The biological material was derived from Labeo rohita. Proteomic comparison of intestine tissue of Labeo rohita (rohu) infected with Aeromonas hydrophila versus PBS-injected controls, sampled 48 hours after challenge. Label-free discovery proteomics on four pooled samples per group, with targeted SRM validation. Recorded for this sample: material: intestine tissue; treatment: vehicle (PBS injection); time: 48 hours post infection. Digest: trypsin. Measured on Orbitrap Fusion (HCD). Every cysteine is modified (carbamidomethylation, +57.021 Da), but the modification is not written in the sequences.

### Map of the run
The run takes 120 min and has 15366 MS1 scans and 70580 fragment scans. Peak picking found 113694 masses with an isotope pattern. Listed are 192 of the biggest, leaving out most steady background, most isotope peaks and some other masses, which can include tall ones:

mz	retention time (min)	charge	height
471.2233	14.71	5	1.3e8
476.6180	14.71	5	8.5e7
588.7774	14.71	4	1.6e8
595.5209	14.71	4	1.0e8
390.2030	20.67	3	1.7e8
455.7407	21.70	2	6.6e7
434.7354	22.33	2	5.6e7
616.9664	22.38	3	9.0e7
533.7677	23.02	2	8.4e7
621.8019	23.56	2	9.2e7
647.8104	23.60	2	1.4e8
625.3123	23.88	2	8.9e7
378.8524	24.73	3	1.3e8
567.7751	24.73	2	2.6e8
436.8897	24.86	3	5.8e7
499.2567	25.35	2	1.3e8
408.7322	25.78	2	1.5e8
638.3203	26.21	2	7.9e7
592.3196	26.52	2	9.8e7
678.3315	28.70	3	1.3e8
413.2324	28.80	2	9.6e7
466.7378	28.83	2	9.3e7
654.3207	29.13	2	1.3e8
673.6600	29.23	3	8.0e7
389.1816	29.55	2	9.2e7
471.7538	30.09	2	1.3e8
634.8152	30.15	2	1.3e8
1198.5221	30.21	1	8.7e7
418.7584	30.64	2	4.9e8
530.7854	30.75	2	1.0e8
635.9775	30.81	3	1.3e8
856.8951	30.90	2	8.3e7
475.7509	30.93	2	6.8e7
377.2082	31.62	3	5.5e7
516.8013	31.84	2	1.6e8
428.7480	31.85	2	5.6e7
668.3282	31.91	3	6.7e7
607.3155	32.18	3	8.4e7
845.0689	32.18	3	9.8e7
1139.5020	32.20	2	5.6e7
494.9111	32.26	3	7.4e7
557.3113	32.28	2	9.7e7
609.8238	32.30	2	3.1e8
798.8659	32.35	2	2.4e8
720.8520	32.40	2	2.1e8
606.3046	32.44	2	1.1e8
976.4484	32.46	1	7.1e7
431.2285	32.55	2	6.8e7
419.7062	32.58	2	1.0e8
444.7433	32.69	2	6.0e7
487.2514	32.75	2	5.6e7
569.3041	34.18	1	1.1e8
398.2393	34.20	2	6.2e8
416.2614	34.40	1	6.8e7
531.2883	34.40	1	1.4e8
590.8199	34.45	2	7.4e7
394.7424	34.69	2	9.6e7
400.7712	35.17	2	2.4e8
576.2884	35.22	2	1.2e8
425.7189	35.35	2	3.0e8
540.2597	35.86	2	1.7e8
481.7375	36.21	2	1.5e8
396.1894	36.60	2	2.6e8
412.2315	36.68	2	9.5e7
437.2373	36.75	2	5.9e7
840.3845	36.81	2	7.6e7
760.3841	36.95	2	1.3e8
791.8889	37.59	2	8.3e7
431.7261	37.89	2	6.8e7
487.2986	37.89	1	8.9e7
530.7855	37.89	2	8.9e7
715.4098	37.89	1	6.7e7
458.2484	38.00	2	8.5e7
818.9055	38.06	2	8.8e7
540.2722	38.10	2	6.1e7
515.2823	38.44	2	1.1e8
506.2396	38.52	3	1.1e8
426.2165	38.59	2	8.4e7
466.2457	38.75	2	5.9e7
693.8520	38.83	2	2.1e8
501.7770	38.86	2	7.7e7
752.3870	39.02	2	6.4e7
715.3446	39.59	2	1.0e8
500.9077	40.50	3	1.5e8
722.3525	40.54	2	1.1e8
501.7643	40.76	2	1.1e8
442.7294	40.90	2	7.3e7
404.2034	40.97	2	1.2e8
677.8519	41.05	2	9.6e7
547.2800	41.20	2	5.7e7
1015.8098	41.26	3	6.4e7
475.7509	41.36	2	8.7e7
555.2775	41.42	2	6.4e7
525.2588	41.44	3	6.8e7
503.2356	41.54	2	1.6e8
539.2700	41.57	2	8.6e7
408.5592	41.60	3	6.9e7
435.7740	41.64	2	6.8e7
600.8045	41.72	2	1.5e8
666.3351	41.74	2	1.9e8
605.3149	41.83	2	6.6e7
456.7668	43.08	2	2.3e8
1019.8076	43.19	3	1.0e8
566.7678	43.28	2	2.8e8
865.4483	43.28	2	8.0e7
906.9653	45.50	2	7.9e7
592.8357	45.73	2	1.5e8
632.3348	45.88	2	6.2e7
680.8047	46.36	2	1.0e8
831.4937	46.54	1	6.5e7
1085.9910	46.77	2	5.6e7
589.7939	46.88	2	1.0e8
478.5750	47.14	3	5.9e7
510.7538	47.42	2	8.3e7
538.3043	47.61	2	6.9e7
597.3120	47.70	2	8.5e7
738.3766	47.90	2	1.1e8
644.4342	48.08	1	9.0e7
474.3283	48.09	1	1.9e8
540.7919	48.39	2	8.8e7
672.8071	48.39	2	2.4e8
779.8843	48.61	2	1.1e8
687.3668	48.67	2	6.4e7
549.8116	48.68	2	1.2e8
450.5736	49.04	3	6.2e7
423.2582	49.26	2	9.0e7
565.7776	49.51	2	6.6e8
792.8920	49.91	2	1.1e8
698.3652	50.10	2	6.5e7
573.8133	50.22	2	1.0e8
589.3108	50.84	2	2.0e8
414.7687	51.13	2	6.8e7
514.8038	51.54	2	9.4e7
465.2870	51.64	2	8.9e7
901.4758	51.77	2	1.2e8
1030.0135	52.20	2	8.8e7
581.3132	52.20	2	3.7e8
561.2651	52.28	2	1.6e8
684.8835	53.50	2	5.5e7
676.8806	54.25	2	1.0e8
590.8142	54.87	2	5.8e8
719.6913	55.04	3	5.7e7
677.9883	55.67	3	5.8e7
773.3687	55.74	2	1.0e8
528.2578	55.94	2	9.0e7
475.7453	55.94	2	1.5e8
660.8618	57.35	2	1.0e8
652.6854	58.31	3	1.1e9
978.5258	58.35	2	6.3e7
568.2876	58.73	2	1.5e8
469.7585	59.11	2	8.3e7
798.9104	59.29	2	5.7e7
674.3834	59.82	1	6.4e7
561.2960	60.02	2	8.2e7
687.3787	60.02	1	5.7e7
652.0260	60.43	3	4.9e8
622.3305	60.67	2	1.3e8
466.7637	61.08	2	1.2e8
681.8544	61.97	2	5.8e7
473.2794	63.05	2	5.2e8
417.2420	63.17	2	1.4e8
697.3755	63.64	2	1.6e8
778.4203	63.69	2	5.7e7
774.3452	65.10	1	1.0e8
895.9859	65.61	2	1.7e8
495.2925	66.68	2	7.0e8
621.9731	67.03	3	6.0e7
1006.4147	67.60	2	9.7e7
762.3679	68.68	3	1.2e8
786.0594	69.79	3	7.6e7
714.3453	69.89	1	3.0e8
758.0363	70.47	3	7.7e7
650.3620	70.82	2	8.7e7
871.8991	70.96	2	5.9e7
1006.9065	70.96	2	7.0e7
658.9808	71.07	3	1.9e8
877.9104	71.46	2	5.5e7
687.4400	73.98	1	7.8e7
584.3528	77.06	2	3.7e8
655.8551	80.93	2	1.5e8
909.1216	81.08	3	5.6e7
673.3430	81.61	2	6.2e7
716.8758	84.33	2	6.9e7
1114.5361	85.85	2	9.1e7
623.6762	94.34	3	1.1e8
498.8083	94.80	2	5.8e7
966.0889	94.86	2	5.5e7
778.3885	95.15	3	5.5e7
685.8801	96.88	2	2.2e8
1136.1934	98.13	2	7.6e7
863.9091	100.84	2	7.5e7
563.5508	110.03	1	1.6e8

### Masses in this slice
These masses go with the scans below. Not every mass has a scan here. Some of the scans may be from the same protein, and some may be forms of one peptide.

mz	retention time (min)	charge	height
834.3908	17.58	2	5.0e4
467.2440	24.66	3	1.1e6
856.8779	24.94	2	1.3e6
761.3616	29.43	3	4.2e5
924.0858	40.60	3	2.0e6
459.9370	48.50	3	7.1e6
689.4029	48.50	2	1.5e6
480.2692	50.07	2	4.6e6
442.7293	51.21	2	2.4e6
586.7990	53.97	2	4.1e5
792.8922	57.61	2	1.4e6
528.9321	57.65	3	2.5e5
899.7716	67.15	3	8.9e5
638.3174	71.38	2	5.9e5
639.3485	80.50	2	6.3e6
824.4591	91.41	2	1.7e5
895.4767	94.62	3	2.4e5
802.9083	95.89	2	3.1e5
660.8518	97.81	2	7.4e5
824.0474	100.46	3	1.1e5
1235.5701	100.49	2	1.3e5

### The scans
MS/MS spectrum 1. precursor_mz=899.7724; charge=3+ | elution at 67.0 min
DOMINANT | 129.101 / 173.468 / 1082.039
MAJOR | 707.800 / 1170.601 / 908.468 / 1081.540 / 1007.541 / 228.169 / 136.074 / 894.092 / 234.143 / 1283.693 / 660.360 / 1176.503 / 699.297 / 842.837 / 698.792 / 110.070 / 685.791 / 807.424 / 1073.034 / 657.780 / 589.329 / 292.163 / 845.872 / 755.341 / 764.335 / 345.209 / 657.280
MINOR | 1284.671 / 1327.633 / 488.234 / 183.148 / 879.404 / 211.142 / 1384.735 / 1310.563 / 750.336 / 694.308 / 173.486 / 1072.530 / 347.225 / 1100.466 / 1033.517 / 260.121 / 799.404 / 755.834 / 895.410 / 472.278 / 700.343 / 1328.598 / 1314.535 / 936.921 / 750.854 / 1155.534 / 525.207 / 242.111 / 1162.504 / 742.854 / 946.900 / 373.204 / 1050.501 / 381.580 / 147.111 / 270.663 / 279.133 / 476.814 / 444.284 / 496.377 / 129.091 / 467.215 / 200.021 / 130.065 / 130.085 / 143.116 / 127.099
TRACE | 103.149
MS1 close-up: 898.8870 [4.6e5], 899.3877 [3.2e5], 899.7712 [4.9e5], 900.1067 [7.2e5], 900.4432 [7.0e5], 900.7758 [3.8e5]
Ion assignments: no ion series assigned
Match: no peptide assigned

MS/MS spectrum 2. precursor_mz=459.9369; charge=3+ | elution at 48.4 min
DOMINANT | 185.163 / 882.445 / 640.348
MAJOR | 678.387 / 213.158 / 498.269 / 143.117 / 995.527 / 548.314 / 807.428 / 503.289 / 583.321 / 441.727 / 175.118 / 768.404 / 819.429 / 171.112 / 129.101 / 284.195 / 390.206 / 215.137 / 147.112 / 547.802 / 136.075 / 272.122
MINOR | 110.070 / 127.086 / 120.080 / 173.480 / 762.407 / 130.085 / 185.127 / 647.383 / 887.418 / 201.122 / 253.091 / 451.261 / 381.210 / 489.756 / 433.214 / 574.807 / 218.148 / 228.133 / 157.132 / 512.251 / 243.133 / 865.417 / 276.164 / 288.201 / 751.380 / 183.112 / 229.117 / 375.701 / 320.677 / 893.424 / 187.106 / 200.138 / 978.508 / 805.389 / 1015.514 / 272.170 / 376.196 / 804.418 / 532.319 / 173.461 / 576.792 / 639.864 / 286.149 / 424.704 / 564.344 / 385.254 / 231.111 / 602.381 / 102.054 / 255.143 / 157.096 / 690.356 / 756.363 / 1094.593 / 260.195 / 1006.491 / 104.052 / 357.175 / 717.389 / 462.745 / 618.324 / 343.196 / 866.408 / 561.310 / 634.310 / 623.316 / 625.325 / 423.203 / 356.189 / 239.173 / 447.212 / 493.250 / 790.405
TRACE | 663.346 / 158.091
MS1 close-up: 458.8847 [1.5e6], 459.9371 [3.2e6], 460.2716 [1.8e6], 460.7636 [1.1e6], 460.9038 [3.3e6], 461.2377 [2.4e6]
Ion assignments: 175.118: y1, 276.164: y2, 390.206: y3, 503.289: y4, 640.348: y5, 320.677: y5^2, 768.404: y6, 882.445: y7, 441.727: y7^2, 995.527: y8, 498.269: y8^2, 1094.593: y9, 547.802: y9^2, 583.321: y10^2, 639.864: y11^2, 213.158: b2, 284.195: b3, 158.091: y1-NH3, 623.316: y5-NH3, 751.380: y6-NH3, 375.701: y6-H2O^2, 376.196: y6-NH3^2, 865.417: y7-NH3, 433.214: y7-NH3^2, 978.508: y8-NH3, 489.756: y8-NH3^2, 574.807: y10-NH3^2, 185.163: a2, 143.117: internal-AV-CO, 157.132: internal-LA-CO, 171.112: internal-AV, 185.127: internal-LA, 200.138: internal-LN-CO, 228.133: internal-LN, 356.189: internal-LNQ, 493.250: internal-LNQH, 110.070: immonium H
Match: VLAVLNQHLNTR 0.99
Source protein: DNA-directed RNA polymerase II subunit RPB7 (ROHU_014470, A0A498NTK4)
Probably mixed in: LDHKFDLMYAK (3+, m/z 460.90): 147.112: y1, 218.148: y2, 229.117: b2, 381.210: y3, 512.251: y4, 756.363: b6, 1015.514: y8

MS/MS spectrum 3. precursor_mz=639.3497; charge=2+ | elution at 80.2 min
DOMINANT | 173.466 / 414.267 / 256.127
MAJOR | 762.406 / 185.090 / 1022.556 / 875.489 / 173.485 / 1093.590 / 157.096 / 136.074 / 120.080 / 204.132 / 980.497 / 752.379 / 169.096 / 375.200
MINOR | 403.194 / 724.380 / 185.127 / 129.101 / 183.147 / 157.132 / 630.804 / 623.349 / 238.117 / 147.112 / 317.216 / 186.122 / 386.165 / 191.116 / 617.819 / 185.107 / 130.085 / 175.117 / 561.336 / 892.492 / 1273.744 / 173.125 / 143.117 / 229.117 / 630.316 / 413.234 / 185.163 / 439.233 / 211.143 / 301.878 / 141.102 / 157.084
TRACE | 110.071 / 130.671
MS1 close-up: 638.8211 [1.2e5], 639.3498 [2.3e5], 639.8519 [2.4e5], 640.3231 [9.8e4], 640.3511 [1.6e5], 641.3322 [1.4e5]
Ion assignments: 147.112: y1, 204.132: y2, 317.216: y3, 414.267: y4, 561.336: y5, 762.406: y7, 875.489: y8, 1022.556: y9, 1093.590: y10, 185.090: b2, 256.127: b3, 403.194: b4, 129.101: y1-H2O, 130.085: y1-NH3, 186.122: y2-H2O, 238.117: b3-H2O, 157.096: a2, 375.200: a4, 141.102: internal-PA-CO, 169.096: internal-PA, 183.147: internal-PL-CO, 211.143: internal-PL, 630.316: internal-PAFLSN, 120.080: immonium F
Match: SPAFLSNFPLGK 0.99
Source protein: DNA-directed RNA polymerase II subunit RPB7 (ROHU_014470, A0A498NTK4)

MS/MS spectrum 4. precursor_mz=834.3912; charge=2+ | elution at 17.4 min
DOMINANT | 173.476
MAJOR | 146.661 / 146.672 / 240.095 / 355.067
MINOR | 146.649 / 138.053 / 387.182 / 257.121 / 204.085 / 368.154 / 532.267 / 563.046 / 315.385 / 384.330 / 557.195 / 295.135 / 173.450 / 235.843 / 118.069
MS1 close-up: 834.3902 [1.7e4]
Ion assignments: 532.267: y4, 240.095: b2, 368.154: b3, 387.182: y3-NH3
Match: (pyro)-QQQQQQQQQQQEK 0.65
Source protein: DNA-directed RNA polymerase II subunit RPB7 (ROHU_014470, A0A498NTK4), if the peptide is right

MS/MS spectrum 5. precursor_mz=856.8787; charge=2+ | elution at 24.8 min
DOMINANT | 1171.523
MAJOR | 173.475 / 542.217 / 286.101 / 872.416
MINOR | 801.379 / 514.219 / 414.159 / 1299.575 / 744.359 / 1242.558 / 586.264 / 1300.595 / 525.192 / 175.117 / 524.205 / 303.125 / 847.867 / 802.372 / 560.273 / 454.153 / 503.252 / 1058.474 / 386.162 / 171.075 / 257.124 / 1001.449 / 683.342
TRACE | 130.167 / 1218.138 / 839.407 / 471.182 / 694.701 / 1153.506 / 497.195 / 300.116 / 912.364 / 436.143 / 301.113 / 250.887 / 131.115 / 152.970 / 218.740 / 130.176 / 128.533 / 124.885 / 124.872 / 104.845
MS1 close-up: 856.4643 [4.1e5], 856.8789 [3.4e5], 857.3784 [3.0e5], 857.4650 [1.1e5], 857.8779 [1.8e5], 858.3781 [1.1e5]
Ion assignments: no ion series assigned
Match: none found

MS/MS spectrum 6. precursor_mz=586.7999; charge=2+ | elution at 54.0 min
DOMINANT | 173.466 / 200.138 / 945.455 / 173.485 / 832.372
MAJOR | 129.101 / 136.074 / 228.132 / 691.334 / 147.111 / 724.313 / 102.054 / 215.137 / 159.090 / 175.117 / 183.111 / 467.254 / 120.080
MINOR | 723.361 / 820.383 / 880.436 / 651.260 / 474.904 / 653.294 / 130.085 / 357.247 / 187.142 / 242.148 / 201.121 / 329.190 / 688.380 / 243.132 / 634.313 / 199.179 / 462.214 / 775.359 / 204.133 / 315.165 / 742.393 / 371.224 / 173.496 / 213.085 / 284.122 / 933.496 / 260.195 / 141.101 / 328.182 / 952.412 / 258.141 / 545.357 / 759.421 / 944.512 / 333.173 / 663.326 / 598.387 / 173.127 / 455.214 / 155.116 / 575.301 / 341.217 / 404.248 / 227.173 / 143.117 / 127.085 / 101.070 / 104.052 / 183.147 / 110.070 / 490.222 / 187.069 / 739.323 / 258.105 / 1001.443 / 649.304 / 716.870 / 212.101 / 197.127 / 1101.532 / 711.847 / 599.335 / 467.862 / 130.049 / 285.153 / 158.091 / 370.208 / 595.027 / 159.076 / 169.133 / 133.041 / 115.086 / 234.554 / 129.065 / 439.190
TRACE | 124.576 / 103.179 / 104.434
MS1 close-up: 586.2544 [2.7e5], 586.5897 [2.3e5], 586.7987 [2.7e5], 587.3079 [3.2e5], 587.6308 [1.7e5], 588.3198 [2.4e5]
Ion assignments: no ion series assigned
Match: no confident match

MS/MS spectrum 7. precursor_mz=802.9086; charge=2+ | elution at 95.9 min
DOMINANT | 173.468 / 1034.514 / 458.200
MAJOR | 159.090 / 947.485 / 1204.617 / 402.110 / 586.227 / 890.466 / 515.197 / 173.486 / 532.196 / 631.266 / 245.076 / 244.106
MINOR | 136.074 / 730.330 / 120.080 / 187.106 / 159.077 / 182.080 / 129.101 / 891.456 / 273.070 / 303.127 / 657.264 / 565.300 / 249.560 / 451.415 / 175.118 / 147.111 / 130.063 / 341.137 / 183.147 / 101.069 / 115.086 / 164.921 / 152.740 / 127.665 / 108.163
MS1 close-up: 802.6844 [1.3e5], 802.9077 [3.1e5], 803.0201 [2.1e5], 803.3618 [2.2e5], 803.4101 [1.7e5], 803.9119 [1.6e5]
Ion assignments: 175.118: y1, 565.300: y5, 890.466: y8, 947.485: y9, 1034.514: y10, 1204.617: y12, 458.200: b4, 187.106: a2, 244.106: internal-WG, 120.080: immonium F, 159.090: immonium W
Match: DVWGISGPIDAAFTR 0.99
Source protein: Vitronectin-like protein (ROHU_028627, A0A498LRG8)

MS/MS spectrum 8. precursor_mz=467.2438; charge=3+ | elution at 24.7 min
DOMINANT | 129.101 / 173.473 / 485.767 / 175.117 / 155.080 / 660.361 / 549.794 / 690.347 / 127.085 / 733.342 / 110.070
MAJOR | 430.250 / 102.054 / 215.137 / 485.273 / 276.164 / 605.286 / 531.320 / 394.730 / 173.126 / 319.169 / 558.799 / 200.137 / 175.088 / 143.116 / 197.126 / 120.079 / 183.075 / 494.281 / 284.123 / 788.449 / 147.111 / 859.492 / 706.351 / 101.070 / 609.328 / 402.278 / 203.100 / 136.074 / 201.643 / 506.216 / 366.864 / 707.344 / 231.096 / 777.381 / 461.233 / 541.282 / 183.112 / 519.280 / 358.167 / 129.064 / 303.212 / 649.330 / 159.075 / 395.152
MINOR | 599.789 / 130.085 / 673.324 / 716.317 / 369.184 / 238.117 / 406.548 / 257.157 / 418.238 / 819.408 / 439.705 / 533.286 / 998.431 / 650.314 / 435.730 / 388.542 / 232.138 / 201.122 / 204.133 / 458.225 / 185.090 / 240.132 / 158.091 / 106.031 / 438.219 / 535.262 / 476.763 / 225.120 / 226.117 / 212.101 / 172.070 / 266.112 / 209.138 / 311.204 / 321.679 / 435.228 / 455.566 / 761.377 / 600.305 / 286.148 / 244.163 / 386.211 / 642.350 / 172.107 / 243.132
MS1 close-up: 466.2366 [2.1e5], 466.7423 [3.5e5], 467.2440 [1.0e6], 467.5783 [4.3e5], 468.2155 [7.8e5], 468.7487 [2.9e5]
Ion assignments: 175.117: y1, 303.212: y2, 402.278: y3, 201.643: y3^2, 531.320: y4, 660.361: y5, 788.449: y6, 394.730: y6^2, 859.492: y7, 430.250: y7^2, 494.281: y8^2, 558.799: y9^2, 609.328: y10^2, 406.548: y10^3, 183.075: b2, 284.123: b3, 998.431: b9, 158.091: y1-NH3, 257.157: y4-H2O^2, 642.350: y5-H2O, 321.679: y5-H2O^2, 485.273: y8-H2O^2, 485.767: y8-NH3^2, 549.794: y9-H2O^2, 266.112: b3-H2O, 395.152: b4-H2O, 155.080: a2, 461.233: precursor-H2O^3, 101.070: immonium Q, 102.054: immonium E
Match: (pyro)-QATEQAKEEVKR 0.99
Source protein: DNA-directed RNA polymerase II subunit RPB7 (ROHU_014470, A0A498NTK4)

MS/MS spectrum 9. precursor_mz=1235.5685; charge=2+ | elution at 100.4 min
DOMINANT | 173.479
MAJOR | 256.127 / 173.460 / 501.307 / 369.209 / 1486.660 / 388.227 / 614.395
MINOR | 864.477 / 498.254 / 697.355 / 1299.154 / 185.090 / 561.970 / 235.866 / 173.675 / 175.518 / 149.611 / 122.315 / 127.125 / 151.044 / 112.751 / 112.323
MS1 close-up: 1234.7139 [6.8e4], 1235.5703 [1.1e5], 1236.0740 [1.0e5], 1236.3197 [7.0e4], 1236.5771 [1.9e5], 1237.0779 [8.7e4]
Ion assignments: 388.227: y3, 501.307: y4, 614.395: y5, 864.477: y7, 1486.660: y12, 185.090: b2, 256.127: b3, 369.209: b4, 498.254: b5
Match: (ac)-AAALEEDEIDNDDYYSLLNVR 0.90
Source protein: DnaJ homolog subfamily C member 11 (ROHU_034675, A0A498L4D0)

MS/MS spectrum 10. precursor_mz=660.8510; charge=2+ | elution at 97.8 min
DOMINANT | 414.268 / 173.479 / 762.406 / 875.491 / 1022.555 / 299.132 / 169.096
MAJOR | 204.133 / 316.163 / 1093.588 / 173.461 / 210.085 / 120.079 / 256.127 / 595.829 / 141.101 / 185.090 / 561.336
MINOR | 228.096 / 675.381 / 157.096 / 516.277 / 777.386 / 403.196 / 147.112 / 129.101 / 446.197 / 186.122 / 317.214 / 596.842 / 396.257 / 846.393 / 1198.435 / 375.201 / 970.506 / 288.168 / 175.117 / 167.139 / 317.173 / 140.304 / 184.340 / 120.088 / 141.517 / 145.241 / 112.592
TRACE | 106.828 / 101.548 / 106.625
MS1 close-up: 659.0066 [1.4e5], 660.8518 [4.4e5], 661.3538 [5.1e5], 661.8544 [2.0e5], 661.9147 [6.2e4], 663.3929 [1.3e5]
Compared with scan 3, the neutral mass is about 43.00 Da heavier. Shared peaks include that scan's y2, y3, y4, y5, y7, y8, y9 and y10. Moved by the same mass: scan 3's b2 to 228.096, b3 to 299.132, b4 to 446.197.
Ion assignments: 147.112: y1, 204.133: y2, 317.214: y3, 414.268: y4, 561.336: y5, 675.381: y6, 762.406: y7, 875.491: y8, 1022.555: y9, 1093.588: y10, 595.829: y11^2, 228.096: b2, 299.132: b3, 446.197: b4, 129.101: y1-H2O, 186.122: y2-H2O, 396.257: y4-H2O, 210.085: b2-H2O, 141.101: internal-PA-CO, 169.096: internal-PA, 316.163: internal-PAF, 516.277: internal-PAFLS, 120.079: immonium F
Match: (carb)-SPAFLSNFPLGK 0.90
Source protein: DNA-directed RNA polymerase II subunit RPB7 (ROHU_014470, A0A498NTK4)

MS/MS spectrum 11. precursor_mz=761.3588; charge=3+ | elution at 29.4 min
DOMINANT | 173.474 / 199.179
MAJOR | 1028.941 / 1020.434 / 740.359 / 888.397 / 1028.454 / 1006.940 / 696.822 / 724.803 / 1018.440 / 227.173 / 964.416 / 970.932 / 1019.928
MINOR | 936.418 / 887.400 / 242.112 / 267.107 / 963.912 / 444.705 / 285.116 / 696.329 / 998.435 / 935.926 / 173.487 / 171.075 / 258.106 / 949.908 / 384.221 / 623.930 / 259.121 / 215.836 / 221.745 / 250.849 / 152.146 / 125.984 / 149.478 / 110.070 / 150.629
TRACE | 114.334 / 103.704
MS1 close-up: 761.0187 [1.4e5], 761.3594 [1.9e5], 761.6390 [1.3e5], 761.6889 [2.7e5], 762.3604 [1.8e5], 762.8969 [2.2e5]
Ion assignments: no ion series assigned
Match: unassigned

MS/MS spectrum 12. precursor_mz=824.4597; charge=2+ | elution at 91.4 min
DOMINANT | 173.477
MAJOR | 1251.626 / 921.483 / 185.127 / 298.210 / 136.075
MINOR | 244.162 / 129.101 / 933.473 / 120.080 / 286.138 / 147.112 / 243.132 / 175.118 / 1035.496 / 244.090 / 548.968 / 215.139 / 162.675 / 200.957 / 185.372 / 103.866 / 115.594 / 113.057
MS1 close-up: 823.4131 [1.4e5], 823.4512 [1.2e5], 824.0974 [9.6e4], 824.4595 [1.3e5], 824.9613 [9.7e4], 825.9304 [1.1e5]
Ion assignments: 147.112: y1, 244.162: y2, 1251.626: y12, 185.127: b2, 298.210: b3, 129.101: y1-H2O, 120.080: immonium F
Match: LALVGSWGTTGLTFPK 0.90
Source protein: Dysferlin isoform X5 (ROHU_024154, A0A498MY48)

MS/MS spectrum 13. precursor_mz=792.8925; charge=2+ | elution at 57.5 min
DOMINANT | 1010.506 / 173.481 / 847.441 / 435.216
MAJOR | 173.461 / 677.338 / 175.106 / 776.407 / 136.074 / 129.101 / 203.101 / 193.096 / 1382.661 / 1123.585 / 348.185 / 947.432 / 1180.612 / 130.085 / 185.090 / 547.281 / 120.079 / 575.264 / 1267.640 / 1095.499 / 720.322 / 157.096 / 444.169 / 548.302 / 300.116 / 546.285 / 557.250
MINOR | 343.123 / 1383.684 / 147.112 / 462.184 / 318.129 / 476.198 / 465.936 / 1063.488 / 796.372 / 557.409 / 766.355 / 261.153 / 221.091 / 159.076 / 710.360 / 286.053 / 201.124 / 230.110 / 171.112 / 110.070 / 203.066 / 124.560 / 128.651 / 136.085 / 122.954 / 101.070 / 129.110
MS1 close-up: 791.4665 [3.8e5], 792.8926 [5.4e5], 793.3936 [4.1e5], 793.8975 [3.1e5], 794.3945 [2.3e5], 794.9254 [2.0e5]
Ion assignments: 147.112: y1, 261.153: y2, 348.185: y3, 435.216: y4, 548.302: y5, 677.338: y6, 776.407: y7, 847.441: y8, 1010.506: y9, 1123.585: y10, 1180.612: y11, 1267.640: y12, 1382.661: y13, 203.101: b2, 318.129: b3, 462.184: b5, 575.264: b6, 129.101: y1-H2O, 130.085: y1-NH3, 185.090: b2-H2O, 300.116: b3-H2O, 444.169: b5-H2O, 557.250: b6-H2O, 720.322: b7-H2O, 175.106: a2, 171.112: internal-GL, 201.124: internal-IS, 203.066: internal-DS, 136.074: immonium Y
Match: TTDSGLYAVEISSNK 0.99
Source protein: Carcinoembryonic antigen-related cell adhesion molecule 1 (H4Q32_028967, A0ABQ8LE64)

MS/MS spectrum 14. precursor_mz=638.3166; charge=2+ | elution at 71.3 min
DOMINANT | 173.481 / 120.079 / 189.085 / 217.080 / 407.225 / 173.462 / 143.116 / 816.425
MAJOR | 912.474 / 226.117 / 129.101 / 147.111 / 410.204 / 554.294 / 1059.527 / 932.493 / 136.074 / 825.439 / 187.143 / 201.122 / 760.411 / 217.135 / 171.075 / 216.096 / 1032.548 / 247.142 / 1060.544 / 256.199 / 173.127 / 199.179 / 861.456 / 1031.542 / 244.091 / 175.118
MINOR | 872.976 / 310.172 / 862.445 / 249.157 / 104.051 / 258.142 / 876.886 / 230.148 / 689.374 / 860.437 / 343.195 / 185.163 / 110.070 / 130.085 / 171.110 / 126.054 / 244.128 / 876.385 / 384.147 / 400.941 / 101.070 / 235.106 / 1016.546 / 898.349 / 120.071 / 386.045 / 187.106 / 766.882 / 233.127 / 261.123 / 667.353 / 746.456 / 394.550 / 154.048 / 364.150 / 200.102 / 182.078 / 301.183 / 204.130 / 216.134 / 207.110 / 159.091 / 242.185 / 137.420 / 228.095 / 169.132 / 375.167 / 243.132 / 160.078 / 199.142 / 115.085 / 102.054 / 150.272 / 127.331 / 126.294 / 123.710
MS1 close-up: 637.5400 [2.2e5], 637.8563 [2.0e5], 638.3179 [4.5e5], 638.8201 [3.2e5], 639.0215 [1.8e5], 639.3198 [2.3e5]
Ion assignments: 147.111: y1, 310.172: y2, 407.225: y3, 554.294: y4, 825.439: y7, 912.474: y8, 1059.527: y9, 217.080: b2, 364.150: b3, 129.101: y1-H2O, 130.085: y1-NH3, 189.085: a2, 102.054: immonium E, 120.079: immonium F, 136.074: immonium Y
Match: SEFSGTLFPYK 0.99
Source protein: Dehydrogenase/reductase SDR family member 11 (H4Q32_013056, A0ABQ8LZY2)

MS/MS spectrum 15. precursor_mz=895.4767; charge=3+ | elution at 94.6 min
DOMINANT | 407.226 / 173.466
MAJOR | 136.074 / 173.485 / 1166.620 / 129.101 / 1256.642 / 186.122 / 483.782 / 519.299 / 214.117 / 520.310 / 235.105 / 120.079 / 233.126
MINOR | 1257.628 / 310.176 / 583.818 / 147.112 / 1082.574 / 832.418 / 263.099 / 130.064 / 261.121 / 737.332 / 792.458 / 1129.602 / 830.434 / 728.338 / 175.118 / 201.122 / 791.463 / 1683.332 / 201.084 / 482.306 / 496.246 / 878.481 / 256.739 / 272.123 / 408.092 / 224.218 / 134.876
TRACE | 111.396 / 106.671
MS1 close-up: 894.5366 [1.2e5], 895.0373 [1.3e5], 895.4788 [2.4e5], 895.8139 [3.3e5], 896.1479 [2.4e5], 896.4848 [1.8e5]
Ion assignments: 147.112: y1, 310.176: y2, 407.226: y3, 520.310: y4, 791.463: y7, 878.481: y8, 1082.574: y10, 1256.642: y12, 214.117: b2, 483.782: b9^2, 519.299: b10^2, 1166.620: b11, 583.818: b11^2, 830.434: b16^2, 129.101: y1-H2O, 186.122: a2, 201.084: internal-AE, 233.126: internal-PY-CO, 235.105: internal-FS, 261.121: internal-PY, 272.123: internal-AAE, 120.079: immonium F, 136.074: immonium Y
Match: NVKPIETLAAEYVSSGFSGTLIPYK 0.99
Source protein: Dehydrogenase/reductase SDR family member 11 (H4Q32_013056, A0ABQ8LZY2)

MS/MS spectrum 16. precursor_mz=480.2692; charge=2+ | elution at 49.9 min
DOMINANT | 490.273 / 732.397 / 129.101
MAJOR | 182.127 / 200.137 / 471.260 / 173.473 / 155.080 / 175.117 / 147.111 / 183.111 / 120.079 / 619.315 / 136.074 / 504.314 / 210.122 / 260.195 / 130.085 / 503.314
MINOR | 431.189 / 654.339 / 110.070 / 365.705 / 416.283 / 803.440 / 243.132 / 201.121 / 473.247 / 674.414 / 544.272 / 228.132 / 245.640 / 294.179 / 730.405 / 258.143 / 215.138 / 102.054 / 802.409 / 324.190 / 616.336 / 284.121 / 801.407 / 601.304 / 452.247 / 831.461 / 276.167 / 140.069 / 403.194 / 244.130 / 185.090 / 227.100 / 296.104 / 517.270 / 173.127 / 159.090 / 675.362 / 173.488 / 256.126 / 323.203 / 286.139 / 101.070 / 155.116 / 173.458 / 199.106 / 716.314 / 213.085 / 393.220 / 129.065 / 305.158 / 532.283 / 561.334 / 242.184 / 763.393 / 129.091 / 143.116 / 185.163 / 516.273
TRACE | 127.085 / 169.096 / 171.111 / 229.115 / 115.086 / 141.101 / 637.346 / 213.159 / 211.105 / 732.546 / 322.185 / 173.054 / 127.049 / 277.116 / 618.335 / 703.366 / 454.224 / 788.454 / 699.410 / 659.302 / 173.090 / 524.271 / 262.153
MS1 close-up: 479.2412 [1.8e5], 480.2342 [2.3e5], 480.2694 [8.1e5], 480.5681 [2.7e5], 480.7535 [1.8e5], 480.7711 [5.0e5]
Ion assignments: 175.117: y1, 322.185: y2, 393.220: y3, 490.273: y4, 245.640: y4^2, 619.315: y5, 732.397: y6, 831.461: y7, 228.132: b2, 305.158: y2-NH3, 473.247: y4-NH3, 601.304: y5-H2O, 210.122: b2-H2O, 211.105: b2-NH3, 323.203: b3-H2O, 324.190: b3-NH3, 452.247: b4-H2O, 101.070: a1, 200.137: a2, 471.260: precursor-H2O^2, 102.054: immonium E, 120.079: immonium F
Match: QVLEPAFR 0.99
Source protein: DNA-directed RNA polymerase II subunit RPB7 (ROHU_014470, A0A498NTK4)

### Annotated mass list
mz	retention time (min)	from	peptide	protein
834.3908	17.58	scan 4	(pyro)-QQQQQQQQQQQEK (uncertain)	DNA-directed RNA polymerase II subunit RPB7 (A0A498NTK4), if the peptide is right
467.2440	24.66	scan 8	(pyro)-QATEQAKEEVKR	DNA-directed RNA polymerase II subunit RPB7 (A0A498NTK4)
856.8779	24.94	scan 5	unknown	-
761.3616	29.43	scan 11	unknown	-
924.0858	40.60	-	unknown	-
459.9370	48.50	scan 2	VLAVLNQHLNTR	DNA-directed RNA polymerase II subunit RPB7 (A0A498NTK4)
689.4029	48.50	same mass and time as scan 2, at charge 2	VLAVLNQHLNTR	DNA-directed RNA polymerase II subunit RPB7 (A0A498NTK4)
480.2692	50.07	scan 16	QVLEPAFR	DNA-directed RNA polymerase II subunit RPB7 (A0A498NTK4)
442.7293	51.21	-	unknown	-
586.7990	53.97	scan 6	unknown	-
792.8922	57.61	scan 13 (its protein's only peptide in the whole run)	TTDSGLYAVEISSNK	Carcinoembryonic antigen-related cell adhesion molecule 1 (A0ABQ8LE64) (rests on one peptide)
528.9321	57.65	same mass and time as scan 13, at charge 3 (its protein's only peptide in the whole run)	TTDSGLYAVEISSNK	Carcinoembryonic antigen-related cell adhesion molecule 1 (A0ABQ8LE64) (rests on one peptide)
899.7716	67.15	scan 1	unknown	-
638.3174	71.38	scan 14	SEFSGTLFPYK	Dehydrogenase/reductase SDR family member 11 (A0ABQ8LZY2)
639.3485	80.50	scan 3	SPAFLSNFPLGK	DNA-directed RNA polymerase II subunit RPB7 (A0A498NTK4)
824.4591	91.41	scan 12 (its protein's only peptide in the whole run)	LALVGSWGTTGLTFPK	Dysferlin isoform X5 (A0A498MY48) (rests on one peptide)
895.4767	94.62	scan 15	NVKPIETLAAEYVSSGFSGTLIPYK	Dehydrogenase/reductase SDR family member 11 (A0ABQ8LZY2)
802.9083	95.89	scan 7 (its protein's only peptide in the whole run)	DVWGISGPIDAAFTR	Vitronectin-like protein (A0A498LRG8) (rests on one peptide)
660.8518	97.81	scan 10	(carb)-SPAFLSNFPLGK	DNA-directed RNA polymerase II subunit RPB7 (A0A498NTK4)
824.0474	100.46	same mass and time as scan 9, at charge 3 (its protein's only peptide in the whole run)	(ac)-AAALEEDEIDNDDYYSLLNVR	DnaJ homolog subfamily C member 11 (A0A498L4D0) (rests on one peptide)
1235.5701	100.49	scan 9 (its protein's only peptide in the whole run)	(ac)-AAALEEDEIDNDDYYSLLNVR	DnaJ homolog subfamily C member 11 (A0A498L4D0) (rests on one peptide)

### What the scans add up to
- Scans 2, 3, 8, 10 and 16: 4 peptides of DNA-directed RNA polymerase II subunit RPB7 (ROHU_014470, A0A498NTK4). These scans cover residues 199-210, 279-302 and 327-334 of its 600 residues. Scan 4 may belong here too.
- Scans 14 and 15: 2 peptides of Dehydrogenase/reductase SDR family member 11 (H4Q32_013056, A0ABQ8LZY2). These scans cover residues 53-63 and 425-449 of its 641 residues.